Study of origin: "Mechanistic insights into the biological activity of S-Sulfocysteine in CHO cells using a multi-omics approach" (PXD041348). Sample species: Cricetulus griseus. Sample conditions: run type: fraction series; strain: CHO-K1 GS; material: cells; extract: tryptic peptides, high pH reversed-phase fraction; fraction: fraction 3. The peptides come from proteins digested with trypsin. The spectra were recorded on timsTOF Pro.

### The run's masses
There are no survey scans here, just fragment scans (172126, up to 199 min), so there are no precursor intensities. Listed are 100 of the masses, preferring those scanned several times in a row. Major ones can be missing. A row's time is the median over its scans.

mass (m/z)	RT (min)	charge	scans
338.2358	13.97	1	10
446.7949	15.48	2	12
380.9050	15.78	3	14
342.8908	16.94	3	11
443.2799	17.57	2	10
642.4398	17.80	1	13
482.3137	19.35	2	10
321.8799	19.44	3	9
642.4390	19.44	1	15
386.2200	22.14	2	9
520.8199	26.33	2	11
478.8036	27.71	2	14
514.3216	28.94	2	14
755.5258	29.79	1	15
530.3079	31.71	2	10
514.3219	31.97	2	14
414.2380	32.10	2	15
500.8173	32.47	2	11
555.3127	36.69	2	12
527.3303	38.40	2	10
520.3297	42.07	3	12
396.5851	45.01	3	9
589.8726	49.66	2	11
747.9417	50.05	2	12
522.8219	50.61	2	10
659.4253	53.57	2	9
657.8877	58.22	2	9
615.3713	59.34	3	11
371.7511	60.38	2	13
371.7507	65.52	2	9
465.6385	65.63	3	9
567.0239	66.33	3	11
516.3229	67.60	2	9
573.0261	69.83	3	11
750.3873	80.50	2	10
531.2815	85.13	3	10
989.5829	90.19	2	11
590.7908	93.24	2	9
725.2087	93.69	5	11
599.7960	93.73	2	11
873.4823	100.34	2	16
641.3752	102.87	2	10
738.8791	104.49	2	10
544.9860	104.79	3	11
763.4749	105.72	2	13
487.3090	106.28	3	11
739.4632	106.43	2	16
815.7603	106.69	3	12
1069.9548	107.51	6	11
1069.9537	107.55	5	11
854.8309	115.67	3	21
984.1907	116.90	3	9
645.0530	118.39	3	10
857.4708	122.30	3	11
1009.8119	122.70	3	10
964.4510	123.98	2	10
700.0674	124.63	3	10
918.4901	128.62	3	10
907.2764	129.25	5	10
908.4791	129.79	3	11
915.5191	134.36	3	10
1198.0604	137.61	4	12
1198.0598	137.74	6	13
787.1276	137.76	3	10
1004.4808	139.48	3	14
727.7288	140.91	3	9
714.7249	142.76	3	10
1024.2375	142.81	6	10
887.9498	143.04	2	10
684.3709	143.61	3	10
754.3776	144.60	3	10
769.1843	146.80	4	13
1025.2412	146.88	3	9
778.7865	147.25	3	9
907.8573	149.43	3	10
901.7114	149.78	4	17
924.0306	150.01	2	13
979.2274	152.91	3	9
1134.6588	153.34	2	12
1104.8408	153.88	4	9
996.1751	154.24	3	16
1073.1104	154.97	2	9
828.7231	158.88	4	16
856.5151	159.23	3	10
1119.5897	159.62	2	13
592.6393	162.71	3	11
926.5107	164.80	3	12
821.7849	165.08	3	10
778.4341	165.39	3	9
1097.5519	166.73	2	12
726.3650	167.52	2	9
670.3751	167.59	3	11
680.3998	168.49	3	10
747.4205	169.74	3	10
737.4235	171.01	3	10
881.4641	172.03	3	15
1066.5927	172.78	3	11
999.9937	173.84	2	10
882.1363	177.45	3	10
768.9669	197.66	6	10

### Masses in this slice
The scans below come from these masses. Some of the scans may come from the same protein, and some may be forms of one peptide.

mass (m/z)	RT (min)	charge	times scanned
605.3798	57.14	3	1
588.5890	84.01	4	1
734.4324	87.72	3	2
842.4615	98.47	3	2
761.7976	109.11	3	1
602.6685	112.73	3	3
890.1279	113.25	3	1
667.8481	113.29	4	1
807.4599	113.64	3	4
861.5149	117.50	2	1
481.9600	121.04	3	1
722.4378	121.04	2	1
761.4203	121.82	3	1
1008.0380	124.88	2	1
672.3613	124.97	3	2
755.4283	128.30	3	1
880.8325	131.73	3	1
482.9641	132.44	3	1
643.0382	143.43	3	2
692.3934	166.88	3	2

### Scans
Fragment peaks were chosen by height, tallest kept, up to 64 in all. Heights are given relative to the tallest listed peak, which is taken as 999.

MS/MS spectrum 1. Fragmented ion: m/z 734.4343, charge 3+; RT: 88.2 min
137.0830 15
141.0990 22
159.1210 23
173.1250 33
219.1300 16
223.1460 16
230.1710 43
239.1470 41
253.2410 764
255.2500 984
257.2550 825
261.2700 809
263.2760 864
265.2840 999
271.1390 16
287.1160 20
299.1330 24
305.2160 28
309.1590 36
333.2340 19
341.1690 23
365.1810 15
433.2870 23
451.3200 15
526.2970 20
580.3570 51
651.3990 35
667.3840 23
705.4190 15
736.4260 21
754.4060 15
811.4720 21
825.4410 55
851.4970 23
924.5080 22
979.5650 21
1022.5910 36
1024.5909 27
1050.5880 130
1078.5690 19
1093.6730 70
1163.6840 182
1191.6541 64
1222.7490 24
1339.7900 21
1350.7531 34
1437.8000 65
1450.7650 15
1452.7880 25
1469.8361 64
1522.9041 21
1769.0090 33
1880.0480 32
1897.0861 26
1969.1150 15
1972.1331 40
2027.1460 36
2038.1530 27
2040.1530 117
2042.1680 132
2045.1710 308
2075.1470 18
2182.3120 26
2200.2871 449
First choice: (+304.21)-QLK(+304.21)DEGASLAEK(+304.21)
How sure: 90%
Protein: Tetratricopeptide repeat domain 33 (Ttc33, G3HHG9)
Peak assignments: 451.3200 is y1, 580.3570 is y2, 651.3990 is y3, 851.4970 is y5, 979.5650 is y7, 1769.0090 is y11, 1093.6730 is b4, 1350.7531 is b7, 1437.8000 is b8, 811.4720 is b10(2+), 667.3840 is b7-NH3(2+)

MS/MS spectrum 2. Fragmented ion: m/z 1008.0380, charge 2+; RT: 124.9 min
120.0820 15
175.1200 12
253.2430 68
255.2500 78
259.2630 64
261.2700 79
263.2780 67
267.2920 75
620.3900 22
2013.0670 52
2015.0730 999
First choice: (+304.21)-TTLPTFQSPEFSVTR
How sure: 60%
Protein: Sorting nexin (Snx5, A0A8C2QHA9), if the peptide is right
Peak assignments: 175.1200 is y1, 620.3900 is b3, 2015.0730 is p, 120.0820 is immonium F

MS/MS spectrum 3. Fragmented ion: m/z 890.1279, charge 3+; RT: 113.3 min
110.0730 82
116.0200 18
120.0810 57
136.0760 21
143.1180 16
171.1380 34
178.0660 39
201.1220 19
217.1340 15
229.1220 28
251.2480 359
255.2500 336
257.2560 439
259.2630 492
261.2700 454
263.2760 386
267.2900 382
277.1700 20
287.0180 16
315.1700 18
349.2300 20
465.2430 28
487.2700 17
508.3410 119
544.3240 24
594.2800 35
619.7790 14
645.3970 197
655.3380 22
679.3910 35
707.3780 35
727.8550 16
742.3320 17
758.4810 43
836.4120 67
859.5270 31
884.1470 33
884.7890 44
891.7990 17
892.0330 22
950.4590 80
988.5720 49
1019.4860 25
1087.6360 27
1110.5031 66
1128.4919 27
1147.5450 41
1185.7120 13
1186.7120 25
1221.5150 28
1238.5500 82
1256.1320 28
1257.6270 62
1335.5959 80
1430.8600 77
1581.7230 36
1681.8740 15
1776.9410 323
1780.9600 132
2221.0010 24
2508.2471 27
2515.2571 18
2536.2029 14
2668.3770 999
First choice: (+304.21)-C(+57.02)ELENC(+57.02)QPFVVETLHGK(+304.21)
How sure: 99%
Protein: Amidophosphoribosyltransferase (Ppat, A0A061IN58)
Peak assignments: 508.3410 is y2, 645.3970 is y3, 758.4810 is y4, 859.5270 is y5, 988.5720 is y6, 1087.6360 is y7, 544.3240 is y7(2+), 1186.7120 is y8, 465.2430 is b1, 594.2800 is b2, 707.3780 is b3, 836.4120 is b4, 950.4590 is b5, 1110.5031 is b6, 1238.5500 is b7, 1335.5959 is b8, 1581.7230 is b10, 1221.5150 is b7-NH3, 2668.3770 is p, 110.0730 is immonium H, 120.0810 is immonium F

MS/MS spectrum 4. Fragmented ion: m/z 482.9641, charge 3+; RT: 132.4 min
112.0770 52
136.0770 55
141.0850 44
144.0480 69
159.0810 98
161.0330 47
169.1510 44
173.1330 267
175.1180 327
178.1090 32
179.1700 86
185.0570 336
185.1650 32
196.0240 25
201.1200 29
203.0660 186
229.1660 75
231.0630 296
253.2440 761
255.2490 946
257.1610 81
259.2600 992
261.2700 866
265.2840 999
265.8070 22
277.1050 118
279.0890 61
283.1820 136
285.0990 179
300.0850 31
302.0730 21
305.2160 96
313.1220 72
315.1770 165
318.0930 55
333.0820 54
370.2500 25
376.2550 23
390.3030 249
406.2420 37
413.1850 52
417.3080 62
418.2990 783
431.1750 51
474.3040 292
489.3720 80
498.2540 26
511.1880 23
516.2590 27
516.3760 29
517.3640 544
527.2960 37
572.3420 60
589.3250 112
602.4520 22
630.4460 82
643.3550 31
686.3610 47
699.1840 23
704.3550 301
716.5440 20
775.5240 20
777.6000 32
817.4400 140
First choice: (+304.21)-IVLIDDSIVR
How sure: 99%
Protein: Amidophosphoribosyltransferase (Ppat, A0A061IN58)
Peak assignments: 175.1180 is y1, 474.3040 is y4, 589.3250 is y5, 704.3550 is y6, 817.4400 is y7, 418.2990 is b1, 517.3640 is b2, 630.4460 is b3, 257.1610 is y2-NH3, 370.2500 is y3-NH3, 390.3030 is a1, 489.3720 is a2, 602.4520 is a3, 318.0930 is internal DDS, 431.1750 is internal IDDS

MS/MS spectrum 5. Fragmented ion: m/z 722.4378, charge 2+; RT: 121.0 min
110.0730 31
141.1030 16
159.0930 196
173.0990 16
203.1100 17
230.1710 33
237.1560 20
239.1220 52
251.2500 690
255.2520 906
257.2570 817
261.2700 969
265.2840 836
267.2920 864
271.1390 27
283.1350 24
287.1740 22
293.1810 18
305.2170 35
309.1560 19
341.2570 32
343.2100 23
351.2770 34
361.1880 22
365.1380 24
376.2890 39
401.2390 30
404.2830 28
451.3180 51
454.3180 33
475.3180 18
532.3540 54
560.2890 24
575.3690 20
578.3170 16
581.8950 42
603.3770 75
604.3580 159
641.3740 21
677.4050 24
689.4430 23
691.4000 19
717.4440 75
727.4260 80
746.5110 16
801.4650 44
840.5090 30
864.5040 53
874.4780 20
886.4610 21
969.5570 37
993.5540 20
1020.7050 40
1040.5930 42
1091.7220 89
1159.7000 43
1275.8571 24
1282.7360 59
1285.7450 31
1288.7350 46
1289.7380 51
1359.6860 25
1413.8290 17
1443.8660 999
First choice: (+304.21)-VAELFEK(+304.21)
How sure: 90%
Protein: Sorting nexin (Snx5, A0A8C2QHA9)
Peak assignments: 451.3180 is y1, 727.4260 is y3, 840.5090 is y4, 969.5570 is y5, 1040.5930 is y6, 404.2830 is b1, 475.3180 is b2, 604.3580 is b3, 717.4440 is b4, 864.5040 is b5, 993.5540 is b6, 376.2890 is a1, 1443.8660 is p

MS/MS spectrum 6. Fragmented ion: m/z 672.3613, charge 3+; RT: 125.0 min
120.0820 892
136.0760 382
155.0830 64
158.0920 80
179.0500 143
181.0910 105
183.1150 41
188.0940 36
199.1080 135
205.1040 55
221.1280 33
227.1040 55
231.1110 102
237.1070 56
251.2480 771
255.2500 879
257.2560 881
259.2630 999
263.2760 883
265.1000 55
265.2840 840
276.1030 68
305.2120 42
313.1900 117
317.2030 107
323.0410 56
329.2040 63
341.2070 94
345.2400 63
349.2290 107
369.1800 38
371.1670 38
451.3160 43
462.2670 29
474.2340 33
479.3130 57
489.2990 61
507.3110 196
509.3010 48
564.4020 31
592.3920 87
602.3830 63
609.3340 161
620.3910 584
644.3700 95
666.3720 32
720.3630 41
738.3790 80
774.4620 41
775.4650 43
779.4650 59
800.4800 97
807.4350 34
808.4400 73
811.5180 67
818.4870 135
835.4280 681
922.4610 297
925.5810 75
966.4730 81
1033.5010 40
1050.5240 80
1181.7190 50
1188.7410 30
First choice: (+304.21)-TTLPTFQSPEFSVTR
How sure: 99%
Protein: Sorting nexin (Snx5, A0A8C2QHA9)
Peak assignments: 462.2670 is y4, 609.3340 is y5, 738.3790 is y6, 835.4280 is y7, 922.4610 is y8, 1050.5240 is y9, 507.3110 is b2, 620.3910 is b3, 818.4870 is b5, 158.0920 is y1-NH3, 720.3630 is y6-H2O, 1033.5010 is y9-NH3, 489.2990 is b2-H2O, 602.3830 is b3-H2O, 800.4800 is b5-H2O, 479.3130 is a2, 592.3920 is a3, 474.2340 is internal PTFQ, 120.0820 is immonium F, 305.2120 is tag ion

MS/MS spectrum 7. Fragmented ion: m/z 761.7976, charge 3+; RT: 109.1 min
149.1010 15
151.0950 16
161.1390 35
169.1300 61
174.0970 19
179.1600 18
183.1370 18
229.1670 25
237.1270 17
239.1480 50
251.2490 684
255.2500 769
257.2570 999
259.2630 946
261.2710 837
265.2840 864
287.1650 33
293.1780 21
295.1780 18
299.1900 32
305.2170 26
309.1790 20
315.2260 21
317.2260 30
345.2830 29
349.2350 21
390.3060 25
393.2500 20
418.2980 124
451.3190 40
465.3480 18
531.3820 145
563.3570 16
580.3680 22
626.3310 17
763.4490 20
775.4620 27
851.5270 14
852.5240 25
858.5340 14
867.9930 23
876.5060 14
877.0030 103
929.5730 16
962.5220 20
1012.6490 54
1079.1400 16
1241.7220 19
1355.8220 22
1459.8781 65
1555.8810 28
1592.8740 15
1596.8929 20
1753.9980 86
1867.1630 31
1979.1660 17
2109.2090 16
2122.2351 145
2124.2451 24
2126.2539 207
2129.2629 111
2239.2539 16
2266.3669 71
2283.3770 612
First choice: (+304.21)-LIPVSDINDK(+304.21)EK(+304.21)
How sure: 90%
Protein: Amidophosphoribosyltransferase (Ppat, A0A061IN58)
Peak assignments: 451.3190 is y1, 580.3680 is y2, 1012.6490 is y3, 1241.7220 is y5, 877.0030 is y10(2+), 418.2980 is b1, 531.3820 is b2, 929.5730 is b6, 852.5240 is b10(2+), 867.9930 is y10-H2O(2+), 390.3060 is a1, 2283.3770 is p

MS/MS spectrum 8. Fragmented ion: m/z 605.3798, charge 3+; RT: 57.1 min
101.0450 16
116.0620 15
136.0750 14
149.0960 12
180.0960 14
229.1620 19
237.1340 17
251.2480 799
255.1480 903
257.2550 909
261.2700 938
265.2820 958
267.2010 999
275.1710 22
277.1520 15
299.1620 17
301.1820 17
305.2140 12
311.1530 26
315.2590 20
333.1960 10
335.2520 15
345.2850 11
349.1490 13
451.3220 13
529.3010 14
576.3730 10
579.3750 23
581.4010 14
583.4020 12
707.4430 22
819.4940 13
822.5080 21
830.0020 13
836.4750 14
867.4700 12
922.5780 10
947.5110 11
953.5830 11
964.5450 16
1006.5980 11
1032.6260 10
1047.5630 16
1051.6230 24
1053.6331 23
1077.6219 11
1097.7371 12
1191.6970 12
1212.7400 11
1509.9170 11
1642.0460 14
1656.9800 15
First choice: (+304.21)-K(+304.21)LQEQQK(+304.21)
How sure: 90%
Protein: Tetratricopeptide repeat domain 33 (Ttc33, G3HHG9)
Peak assignments: 451.3220 is y1, 579.3750 is y2, 707.4430 is y3, 836.4750 is y4, 964.5450 is y5, 1077.6219 is y6, 947.5110 is y5-NH3, 305.2140 is tag ion

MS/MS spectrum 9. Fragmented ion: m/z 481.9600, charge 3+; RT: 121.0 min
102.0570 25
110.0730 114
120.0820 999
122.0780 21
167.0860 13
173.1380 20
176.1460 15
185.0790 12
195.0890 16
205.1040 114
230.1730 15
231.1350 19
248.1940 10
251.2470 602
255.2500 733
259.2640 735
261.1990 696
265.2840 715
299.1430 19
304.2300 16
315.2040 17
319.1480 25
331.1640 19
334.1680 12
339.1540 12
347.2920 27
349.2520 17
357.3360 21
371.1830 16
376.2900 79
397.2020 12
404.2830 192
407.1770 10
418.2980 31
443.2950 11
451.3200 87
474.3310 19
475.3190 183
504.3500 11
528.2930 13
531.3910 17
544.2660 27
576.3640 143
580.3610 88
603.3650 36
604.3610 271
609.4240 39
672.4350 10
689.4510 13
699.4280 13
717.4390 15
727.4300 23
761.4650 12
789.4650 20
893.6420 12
The same neutral mass as scan 5, in a different charge state and at about the same time. Shared peaks include scan 5's b1, b2, b3, b4, y1 and y3.
First choice: (+304.21)-VAELFEK(+304.21)
How sure: 98%
Protein: Sorting nexin (Snx5, A0A8C2QHA9)
Peak assignments: 451.3200 is y1, 580.3610 is y2, 727.4300 is y3, 404.2830 is b1, 475.3190 is b2, 604.3610 is b3, 717.4390 is b4, 699.4280 is b4-H2O, 376.2900 is a1, 576.3640 is a3, 689.4510 is a4, 120.0820 is immonium F

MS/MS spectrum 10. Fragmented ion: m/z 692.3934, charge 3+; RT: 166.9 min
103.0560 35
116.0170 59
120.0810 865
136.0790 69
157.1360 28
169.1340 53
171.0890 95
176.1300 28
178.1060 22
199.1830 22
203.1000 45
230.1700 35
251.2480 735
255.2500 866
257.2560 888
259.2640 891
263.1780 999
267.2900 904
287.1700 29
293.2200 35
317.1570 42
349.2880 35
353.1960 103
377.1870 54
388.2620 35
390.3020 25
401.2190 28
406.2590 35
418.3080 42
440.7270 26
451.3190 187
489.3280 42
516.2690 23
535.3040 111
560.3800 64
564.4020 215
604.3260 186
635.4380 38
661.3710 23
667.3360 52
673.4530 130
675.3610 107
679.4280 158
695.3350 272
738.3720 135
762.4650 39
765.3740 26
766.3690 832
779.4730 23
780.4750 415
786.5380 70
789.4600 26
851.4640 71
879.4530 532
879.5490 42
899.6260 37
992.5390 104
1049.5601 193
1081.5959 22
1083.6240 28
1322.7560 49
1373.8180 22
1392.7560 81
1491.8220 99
First choice: (+304.21)-TEC(+57.02)ALLGFVTDLK(+304.21)
How sure: 99%
Protein: Calcium-transporting ATPase (Atp2b4, A0A9J7G026)
Peak assignments: 451.3190 is y1, 564.4020 is y2, 679.4280 is y3, 780.4750 is y4, 879.5490 is y5, 1083.6240 is y7, 406.2590 is b1, 535.3040 is b2, 695.3350 is b3, 766.3690 is b4, 879.4530 is b5, 992.5390 is b6, 1049.5601 is b7, 762.4650 is y4-H2O, 667.3360 is a3, 738.3720 is a4, 851.4640 is a5, 120.0810 is immonium F

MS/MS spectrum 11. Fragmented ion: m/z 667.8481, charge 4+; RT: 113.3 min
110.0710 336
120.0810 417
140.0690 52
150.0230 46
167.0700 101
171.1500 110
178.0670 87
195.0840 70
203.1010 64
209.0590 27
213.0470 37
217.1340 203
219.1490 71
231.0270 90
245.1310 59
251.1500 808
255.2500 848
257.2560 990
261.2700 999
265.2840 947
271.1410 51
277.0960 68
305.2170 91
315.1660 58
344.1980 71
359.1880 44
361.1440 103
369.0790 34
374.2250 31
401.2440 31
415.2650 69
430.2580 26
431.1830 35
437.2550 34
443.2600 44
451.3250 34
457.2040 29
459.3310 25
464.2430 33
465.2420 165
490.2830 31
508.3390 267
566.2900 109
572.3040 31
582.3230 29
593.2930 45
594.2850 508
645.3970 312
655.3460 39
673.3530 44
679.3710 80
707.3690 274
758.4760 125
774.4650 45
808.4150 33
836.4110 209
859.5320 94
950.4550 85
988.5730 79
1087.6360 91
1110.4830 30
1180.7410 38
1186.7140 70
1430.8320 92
Same neutral mass as scan 3, at another charge and at about the same time. Shared peaks include scan 3's b6, y2, y3, y4, y5, y6, y7 and y8.
First choice: (+304.21)-C(+57.02)ELENC(+57.02)QPFVVETLHGK(+304.21)
How sure: 99%
Protein: Amidophosphoribosyltransferase (Ppat, A0A061IN58)
Peak assignments: 451.3250 is y1, 508.3390 is y2, 645.3970 is y3, 758.4760 is y4, 859.5320 is y5, 988.5730 is y6, 1087.6360 is y7, 1186.7140 is y8, 1430.8320 is y10, 465.2420 is b1, 594.2850 is b2, 707.3690 is b3, 836.4110 is b4, 950.4550 is b5, 1110.4830 is b6, 437.2550 is a1, 566.2900 is a2, 679.3710 is a3, 808.4150 is a4, 344.1980 is internal PFV, 443.2600 is internal PFVV, 572.3040 is internal PFVVE, 673.3530 is internal PFVVET, 110.0710 is immonium H, 120.0810 is immonium F

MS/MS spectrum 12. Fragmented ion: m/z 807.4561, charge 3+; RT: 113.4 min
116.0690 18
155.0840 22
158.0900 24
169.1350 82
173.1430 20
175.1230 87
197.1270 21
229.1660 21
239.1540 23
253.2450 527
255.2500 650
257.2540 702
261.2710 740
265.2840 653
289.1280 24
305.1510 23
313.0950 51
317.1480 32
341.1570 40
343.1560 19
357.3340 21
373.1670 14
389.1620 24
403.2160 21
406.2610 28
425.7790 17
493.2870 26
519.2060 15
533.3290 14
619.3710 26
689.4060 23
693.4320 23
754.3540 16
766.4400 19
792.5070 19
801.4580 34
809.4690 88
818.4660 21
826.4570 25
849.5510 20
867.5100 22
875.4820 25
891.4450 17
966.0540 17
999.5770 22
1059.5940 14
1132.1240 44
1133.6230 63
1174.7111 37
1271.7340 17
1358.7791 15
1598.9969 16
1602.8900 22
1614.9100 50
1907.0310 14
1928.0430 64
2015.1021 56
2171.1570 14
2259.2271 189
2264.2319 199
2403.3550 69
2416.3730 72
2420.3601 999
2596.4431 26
First choice: (+304.21)-TSPVEGLSGNPLDLEK(+304.21)R
How sure: 90%
Protein: Calcium-transporting ATPase (Atp2b4, A0A9J7G026)
Peak assignments: 849.5510 is y4, 1174.7111 is y7, 1602.8900 is y12, 1928.0430 is y15, 2015.1021 is y16, 406.2610 is b1, 493.2870 is b2, 689.4060 is b4, 818.4660 is b5, 875.4820 is b6, 158.0900 is y1-NH3, 1271.7340 is y8-NH3, 801.4580 is p-H2O(3+), 2420.3601 is p

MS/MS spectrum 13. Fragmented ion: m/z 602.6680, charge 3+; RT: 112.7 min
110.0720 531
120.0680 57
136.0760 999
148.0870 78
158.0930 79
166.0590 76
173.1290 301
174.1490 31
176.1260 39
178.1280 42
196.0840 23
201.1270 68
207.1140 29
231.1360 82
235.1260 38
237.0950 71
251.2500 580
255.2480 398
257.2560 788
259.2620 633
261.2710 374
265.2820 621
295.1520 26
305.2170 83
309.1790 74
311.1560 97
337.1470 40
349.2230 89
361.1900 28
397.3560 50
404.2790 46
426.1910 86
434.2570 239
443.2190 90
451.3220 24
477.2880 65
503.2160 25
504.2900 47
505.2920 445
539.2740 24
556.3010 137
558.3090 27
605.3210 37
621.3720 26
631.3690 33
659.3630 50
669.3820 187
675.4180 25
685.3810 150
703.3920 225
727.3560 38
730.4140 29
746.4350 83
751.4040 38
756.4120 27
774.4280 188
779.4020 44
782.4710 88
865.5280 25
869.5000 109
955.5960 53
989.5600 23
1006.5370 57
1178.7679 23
First choice: (+304.21)-EAPTAYSLLIMHR
How sure: 99%
Protein: Amidophosphoribosyltransferase (Ppat, A0A061IN58)
Peak assignments: 443.2190 is y3, 556.3010 is y4, 669.3820 is y5, 782.4710 is y6, 869.5000 is y7, 434.2570 is b1, 505.2920 is b2, 703.3920 is b4, 774.4280 is b5, 158.0930 is y1-NH3, 295.1520 is y2-NH3, 426.1910 is y3-NH3, 539.2740 is y4-NH3, 685.3810 is b4-H2O, 756.4120 is b5-H2O, 746.4350 is a5, 110.0720 is immonium H, 136.0760 is immonium Y

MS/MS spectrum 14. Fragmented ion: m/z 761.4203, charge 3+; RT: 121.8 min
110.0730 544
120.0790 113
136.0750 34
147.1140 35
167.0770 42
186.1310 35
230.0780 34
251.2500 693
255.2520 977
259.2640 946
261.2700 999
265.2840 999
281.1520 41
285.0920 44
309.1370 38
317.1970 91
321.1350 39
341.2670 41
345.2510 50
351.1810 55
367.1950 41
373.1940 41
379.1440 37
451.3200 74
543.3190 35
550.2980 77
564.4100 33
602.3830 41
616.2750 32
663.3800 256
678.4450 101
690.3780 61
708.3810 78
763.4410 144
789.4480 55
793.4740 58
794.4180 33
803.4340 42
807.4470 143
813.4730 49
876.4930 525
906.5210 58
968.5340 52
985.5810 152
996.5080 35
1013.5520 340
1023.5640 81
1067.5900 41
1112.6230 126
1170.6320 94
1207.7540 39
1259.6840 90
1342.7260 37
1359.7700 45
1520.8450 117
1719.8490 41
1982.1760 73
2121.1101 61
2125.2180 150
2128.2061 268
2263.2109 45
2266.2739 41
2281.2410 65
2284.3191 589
First choice: (+304.21)-GMGLVNHVFTEDNLK(+304.21)
How sure: 99%
Protein: Amidophosphoribosyltransferase (Ppat, A0A061IN58)
Peak assignments: 451.3200 is y1, 678.4450 is y3, 793.4740 is y4, 1023.5640 is y6, 1170.6320 is y7, 550.2980 is b3, 663.3800 is b4, 876.4930 is b6, 1013.5520 is b7, 1112.6230 is b8, 1259.6840 is b9, 1342.7260 is b10-H2O, 110.0730 is immonium H, 120.0790 is immonium F

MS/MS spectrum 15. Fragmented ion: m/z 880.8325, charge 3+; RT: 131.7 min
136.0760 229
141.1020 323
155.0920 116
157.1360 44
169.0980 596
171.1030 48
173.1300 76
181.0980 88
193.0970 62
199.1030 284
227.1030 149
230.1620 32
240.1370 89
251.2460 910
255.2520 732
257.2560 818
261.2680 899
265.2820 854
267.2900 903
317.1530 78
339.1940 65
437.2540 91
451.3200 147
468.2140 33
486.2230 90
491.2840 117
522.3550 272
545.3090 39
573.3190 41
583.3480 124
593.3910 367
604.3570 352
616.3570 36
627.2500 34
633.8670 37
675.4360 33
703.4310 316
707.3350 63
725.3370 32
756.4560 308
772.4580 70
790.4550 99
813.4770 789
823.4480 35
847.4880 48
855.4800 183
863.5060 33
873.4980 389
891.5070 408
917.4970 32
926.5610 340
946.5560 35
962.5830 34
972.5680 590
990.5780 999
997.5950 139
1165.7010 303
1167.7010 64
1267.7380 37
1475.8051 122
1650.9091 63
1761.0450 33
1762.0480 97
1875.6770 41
First choice: (+304.21)-ADLVSTVPESATPAALGYAAK(+304.21)
How sure: 99%
Protein: Amidophosphoribosyltransferase (Ppat, A0A061IN58)
Peak assignments: 451.3200 is y1, 522.3550 is y2, 593.3910 is y3, 756.4560 is y4, 813.4770 is y5, 926.5610 is y6, 997.5950 is y7, 1165.7010 is y9, 583.3480 is y9(2+), 633.8670 is y10(2+), 1650.9091 is y14, 491.2840 is b2, 604.3570 is b3, 703.4310 is b4, 790.4550 is b5, 891.5070 is b6, 990.5780 is b7, 1475.8051 is b12, 917.4970 is y16-NH3(2+), 772.4580 is b5-H2O, 873.4980 is b6-H2O, 972.5680 is b7-H2O, 675.4360 is a4, 962.5830 is a7, 141.1020 is internal PA-CO, 169.0980 is internal PA, 227.1030 is internal PE, 136.0760 is immonium Y

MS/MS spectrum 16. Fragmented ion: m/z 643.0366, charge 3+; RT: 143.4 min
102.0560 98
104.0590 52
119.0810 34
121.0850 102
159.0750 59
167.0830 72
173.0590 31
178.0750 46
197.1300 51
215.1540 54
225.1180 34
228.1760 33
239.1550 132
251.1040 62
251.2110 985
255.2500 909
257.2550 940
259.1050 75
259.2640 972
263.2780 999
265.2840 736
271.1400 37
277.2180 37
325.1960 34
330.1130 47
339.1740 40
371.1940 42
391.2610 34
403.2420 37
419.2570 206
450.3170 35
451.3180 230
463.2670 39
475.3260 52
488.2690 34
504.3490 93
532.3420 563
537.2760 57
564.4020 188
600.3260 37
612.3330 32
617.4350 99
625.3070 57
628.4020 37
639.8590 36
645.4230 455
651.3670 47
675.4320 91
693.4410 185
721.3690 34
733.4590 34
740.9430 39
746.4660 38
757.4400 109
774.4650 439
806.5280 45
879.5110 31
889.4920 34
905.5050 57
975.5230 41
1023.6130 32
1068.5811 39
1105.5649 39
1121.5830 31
First choice: (+304.21)-NLIEMSELEIK(+304.21)
How sure: 99%
Protein: Sorting nexin (Snx5, A0A8C2QHA9)
Peak assignments: 451.3180 is y1, 564.4020 is y2, 693.4410 is y3, 806.5280 is y4, 419.2570 is b1, 532.3420 is b2, 645.4230 is b3, 774.4650 is b4, 905.5050 is b5, 1121.5830 is b7, 675.4320 is y3-H2O, 628.4020 is b3-NH3, 757.4400 is b4-NH3, 391.2610 is a1, 504.3490 is a2, 746.4660 is a4, 102.0560 is immonium E

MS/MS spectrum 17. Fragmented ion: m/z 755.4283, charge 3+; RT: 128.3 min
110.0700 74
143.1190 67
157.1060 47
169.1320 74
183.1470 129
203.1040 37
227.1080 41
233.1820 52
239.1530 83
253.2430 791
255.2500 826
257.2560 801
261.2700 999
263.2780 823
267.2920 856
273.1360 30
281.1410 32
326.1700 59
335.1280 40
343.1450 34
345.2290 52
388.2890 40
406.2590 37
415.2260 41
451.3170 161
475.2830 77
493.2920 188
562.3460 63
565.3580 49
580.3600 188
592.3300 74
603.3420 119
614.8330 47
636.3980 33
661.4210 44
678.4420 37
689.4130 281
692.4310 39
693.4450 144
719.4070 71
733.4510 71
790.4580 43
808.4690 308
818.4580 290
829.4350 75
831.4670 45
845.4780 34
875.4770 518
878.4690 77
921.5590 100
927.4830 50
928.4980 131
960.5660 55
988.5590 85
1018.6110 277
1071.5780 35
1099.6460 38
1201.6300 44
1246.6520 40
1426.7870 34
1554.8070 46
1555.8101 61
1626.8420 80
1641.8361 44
Compared with scan 12, the neutral mass is about 156.08 Da lighter. The peaks in common include that scan's b1, b2, b4, b5 and b6. Shifted by that mass: that scan's y7 to 1018.6110 (y6 here).
First choice: (+304.21)-TSPVEGLSGNPLDLEK(+304.21)
How sure: 99%
Protein: Calcium-transporting ATPase (Atp2b4, A0A9J7G026)
Peak assignments: 451.3170 is y1, 580.3600 is y2, 693.4450 is y3, 808.4690 is y4, 921.5590 is y5, 1018.6110 is y6, 406.2590 is b1, 493.2920 is b2, 689.4130 is b4, 818.4580 is b5, 875.4770 is b6, 988.5590 is b7, 1246.6520 is b10, 790.4580 is y4-H2O, 475.2830 is b2-H2O, 1554.8070 is b13-NH3, 562.3460 is a3, 661.4210 is a4, 960.5660 is a7, 326.1700 is internal PVE, 1555.8101 is b13-NH3 iso1

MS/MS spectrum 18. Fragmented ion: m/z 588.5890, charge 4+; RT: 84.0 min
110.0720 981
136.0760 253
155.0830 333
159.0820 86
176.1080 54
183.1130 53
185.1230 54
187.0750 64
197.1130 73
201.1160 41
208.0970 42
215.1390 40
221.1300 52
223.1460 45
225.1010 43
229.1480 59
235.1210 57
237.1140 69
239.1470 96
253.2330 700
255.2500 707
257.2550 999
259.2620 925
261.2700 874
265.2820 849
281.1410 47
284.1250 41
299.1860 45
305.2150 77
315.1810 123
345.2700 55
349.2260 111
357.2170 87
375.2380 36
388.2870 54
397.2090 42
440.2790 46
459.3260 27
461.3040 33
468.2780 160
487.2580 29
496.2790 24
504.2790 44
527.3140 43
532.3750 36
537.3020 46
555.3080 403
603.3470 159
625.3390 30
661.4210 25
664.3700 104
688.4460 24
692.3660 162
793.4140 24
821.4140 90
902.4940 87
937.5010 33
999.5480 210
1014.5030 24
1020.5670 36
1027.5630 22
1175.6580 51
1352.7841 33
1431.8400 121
First choice: (+304.21)-YSHEVK(+304.21)PGEIVEISR
How sure: 99%
Protein: Amidophosphoribosyltransferase (Ppat, A0A061IN58)
Peak assignments: 375.2380 is y3, 504.2790 is y4, 603.3470 is y5, 902.4940 is y8, 999.5480 is y9, 1431.8400 is y10, 468.2780 is b1, 555.3080 is b2, 692.3660 is b3, 821.4140 is b4, 1352.7841 is b6, 537.3020 is b2-H2O, 440.2790 is a1, 527.3140 is a2, 664.3700 is a3, 793.4140 is a4, 284.1250 is internal PGE, 397.2090 is internal PGEI, 496.2790 is internal PGEIV, 661.4210 is internal EVK(+304.21), 110.0720 is immonium H, 136.0760 is immonium Y, 305.2150 is tag ion

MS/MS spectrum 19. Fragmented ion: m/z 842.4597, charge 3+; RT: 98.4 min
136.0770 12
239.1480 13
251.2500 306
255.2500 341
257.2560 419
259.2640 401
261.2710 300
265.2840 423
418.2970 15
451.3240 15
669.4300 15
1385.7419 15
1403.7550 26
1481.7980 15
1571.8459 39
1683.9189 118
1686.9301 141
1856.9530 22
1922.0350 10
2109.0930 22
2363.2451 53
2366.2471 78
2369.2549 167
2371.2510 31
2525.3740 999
First choice: (+304.21)-LGEGEGSMTK(+304.21)EEFAK(+304.21)
How sure: 90%
Protein: Sorting nexin (Snx5, A0A8C2QHA9)
Peak assignments: 451.3240 is y1, 669.4300 is y3, 1922.0350 is y12, 418.2970 is b1, 1856.9530 is b12

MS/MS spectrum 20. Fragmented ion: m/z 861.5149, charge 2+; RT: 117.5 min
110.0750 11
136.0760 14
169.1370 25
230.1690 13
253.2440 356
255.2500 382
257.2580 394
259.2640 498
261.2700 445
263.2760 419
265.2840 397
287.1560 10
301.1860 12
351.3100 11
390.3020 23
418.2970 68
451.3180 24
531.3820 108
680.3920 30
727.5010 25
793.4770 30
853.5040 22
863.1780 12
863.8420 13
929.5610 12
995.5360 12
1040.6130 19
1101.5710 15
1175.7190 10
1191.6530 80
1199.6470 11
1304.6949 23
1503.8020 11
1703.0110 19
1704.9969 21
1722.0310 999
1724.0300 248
Relative to scan 7, the neutral mass is about 561.36 Da lighter. Shared peaks include that scan's b1, b2, b6 and y1.
First choice: (+304.21)-LIPVSDINDK(+304.21)
How sure: 90%
Protein: Amidophosphoribosyltransferase (Ppat, A0A061IN58)
Peak assignments: 451.3180 is y1, 680.3920 is y3, 793.4770 is y4, 995.5360 is y6, 1191.6530 is y8, 418.2970 is b1, 531.3820 is b2, 727.5010 is b4, 929.5610 is b6, 390.3020 is a1, 1722.0310 is p

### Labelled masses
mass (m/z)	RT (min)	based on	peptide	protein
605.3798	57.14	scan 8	(+304.21)-K(+304.21)LQEQQK(+304.21)	Ttc33
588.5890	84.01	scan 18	(+304.21)-YSHEVK(+304.21)PGEIVEISR	Ppat
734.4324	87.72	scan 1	(+304.21)-QLK(+304.21)DEGASLAEK(+304.21)	Ttc33
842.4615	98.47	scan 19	(+304.21)-LGEGEGSMTK(+304.21)EEFAK(+304.21)	Snx5
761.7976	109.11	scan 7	(+304.21)-LIPVSDINDK(+304.21)EK(+304.21)	Ppat
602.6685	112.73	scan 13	(+304.21)-EAPTAYSLLIMHR	Ppat
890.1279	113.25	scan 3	(+304.21)-C(+57.02)ELENC(+57.02)QPFVVETLHGK(+304.21)	Ppat
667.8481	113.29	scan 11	(+304.21)-C(+57.02)ELENC(+57.02)QPFVVETLHGK(+304.21)	Ppat
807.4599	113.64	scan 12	(+304.21)-TSPVEGLSGNPLDLEK(+304.21)R	Atp2b4
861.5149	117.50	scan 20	(+304.21)-LIPVSDINDK(+304.21)	Ppat
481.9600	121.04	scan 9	(+304.21)-VAELFEK(+304.21)	Snx5
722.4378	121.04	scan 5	(+304.21)-VAELFEK(+304.21)	Snx5
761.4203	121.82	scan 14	(+304.21)-GMGLVNHVFTEDNLK(+304.21)	Ppat
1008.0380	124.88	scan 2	(+304.21)-TTLPTFQSPEFSVTR (uncertain)	Snx5, if the peptide is right
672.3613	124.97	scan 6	(+304.21)-TTLPTFQSPEFSVTR	Snx5
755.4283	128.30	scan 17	(+304.21)-TSPVEGLSGNPLDLEK(+304.21)	Atp2b4
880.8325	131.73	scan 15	(+304.21)-ADLVSTVPESATPAALGYAAK(+304.21)	Ppat
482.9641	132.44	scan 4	(+304.21)-IVLIDDSIVR	Ppat
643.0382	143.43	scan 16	(+304.21)-NLIEMSELEIK(+304.21)	Snx5
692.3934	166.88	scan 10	(+304.21)-TEC(+57.02)ALLGFVTDLK(+304.21)	Atp2b4

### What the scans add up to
- Scans 1 and 8: 2 peptides of Tetratricopeptide repeat domain 33 (Ttc33, G3HHG9). These scans cover residues 61-72 and 173-179 of its 262 residues.
- Scans 3, 4, 7, 11, 13, 14, 15, 18 and 20: 8 peptides of Amidophosphoribosyltransferase (Ppat, A0A061IN58). These scans cover residues 66-80, 100-116, 179-191, 211-222, 246-260, 318-338 and 385-394 of its 517 residues.
- Scans 5, 6, 9, 16 and 19: 4 peptides of Sorting nexin (Snx5, A0A8C2QHA9). These scans cover residues 53-67, 109-123, 269-275 and 375-385 of its 404 residues. Scan 2 may belong here too.
- Scans 10, 12 and 17: 3 peptides of Calcium-transporting ATPase (Atp2b4, A0A9J7G026). These scans cover residues 60-76 and 535-547 of its 1238 residues.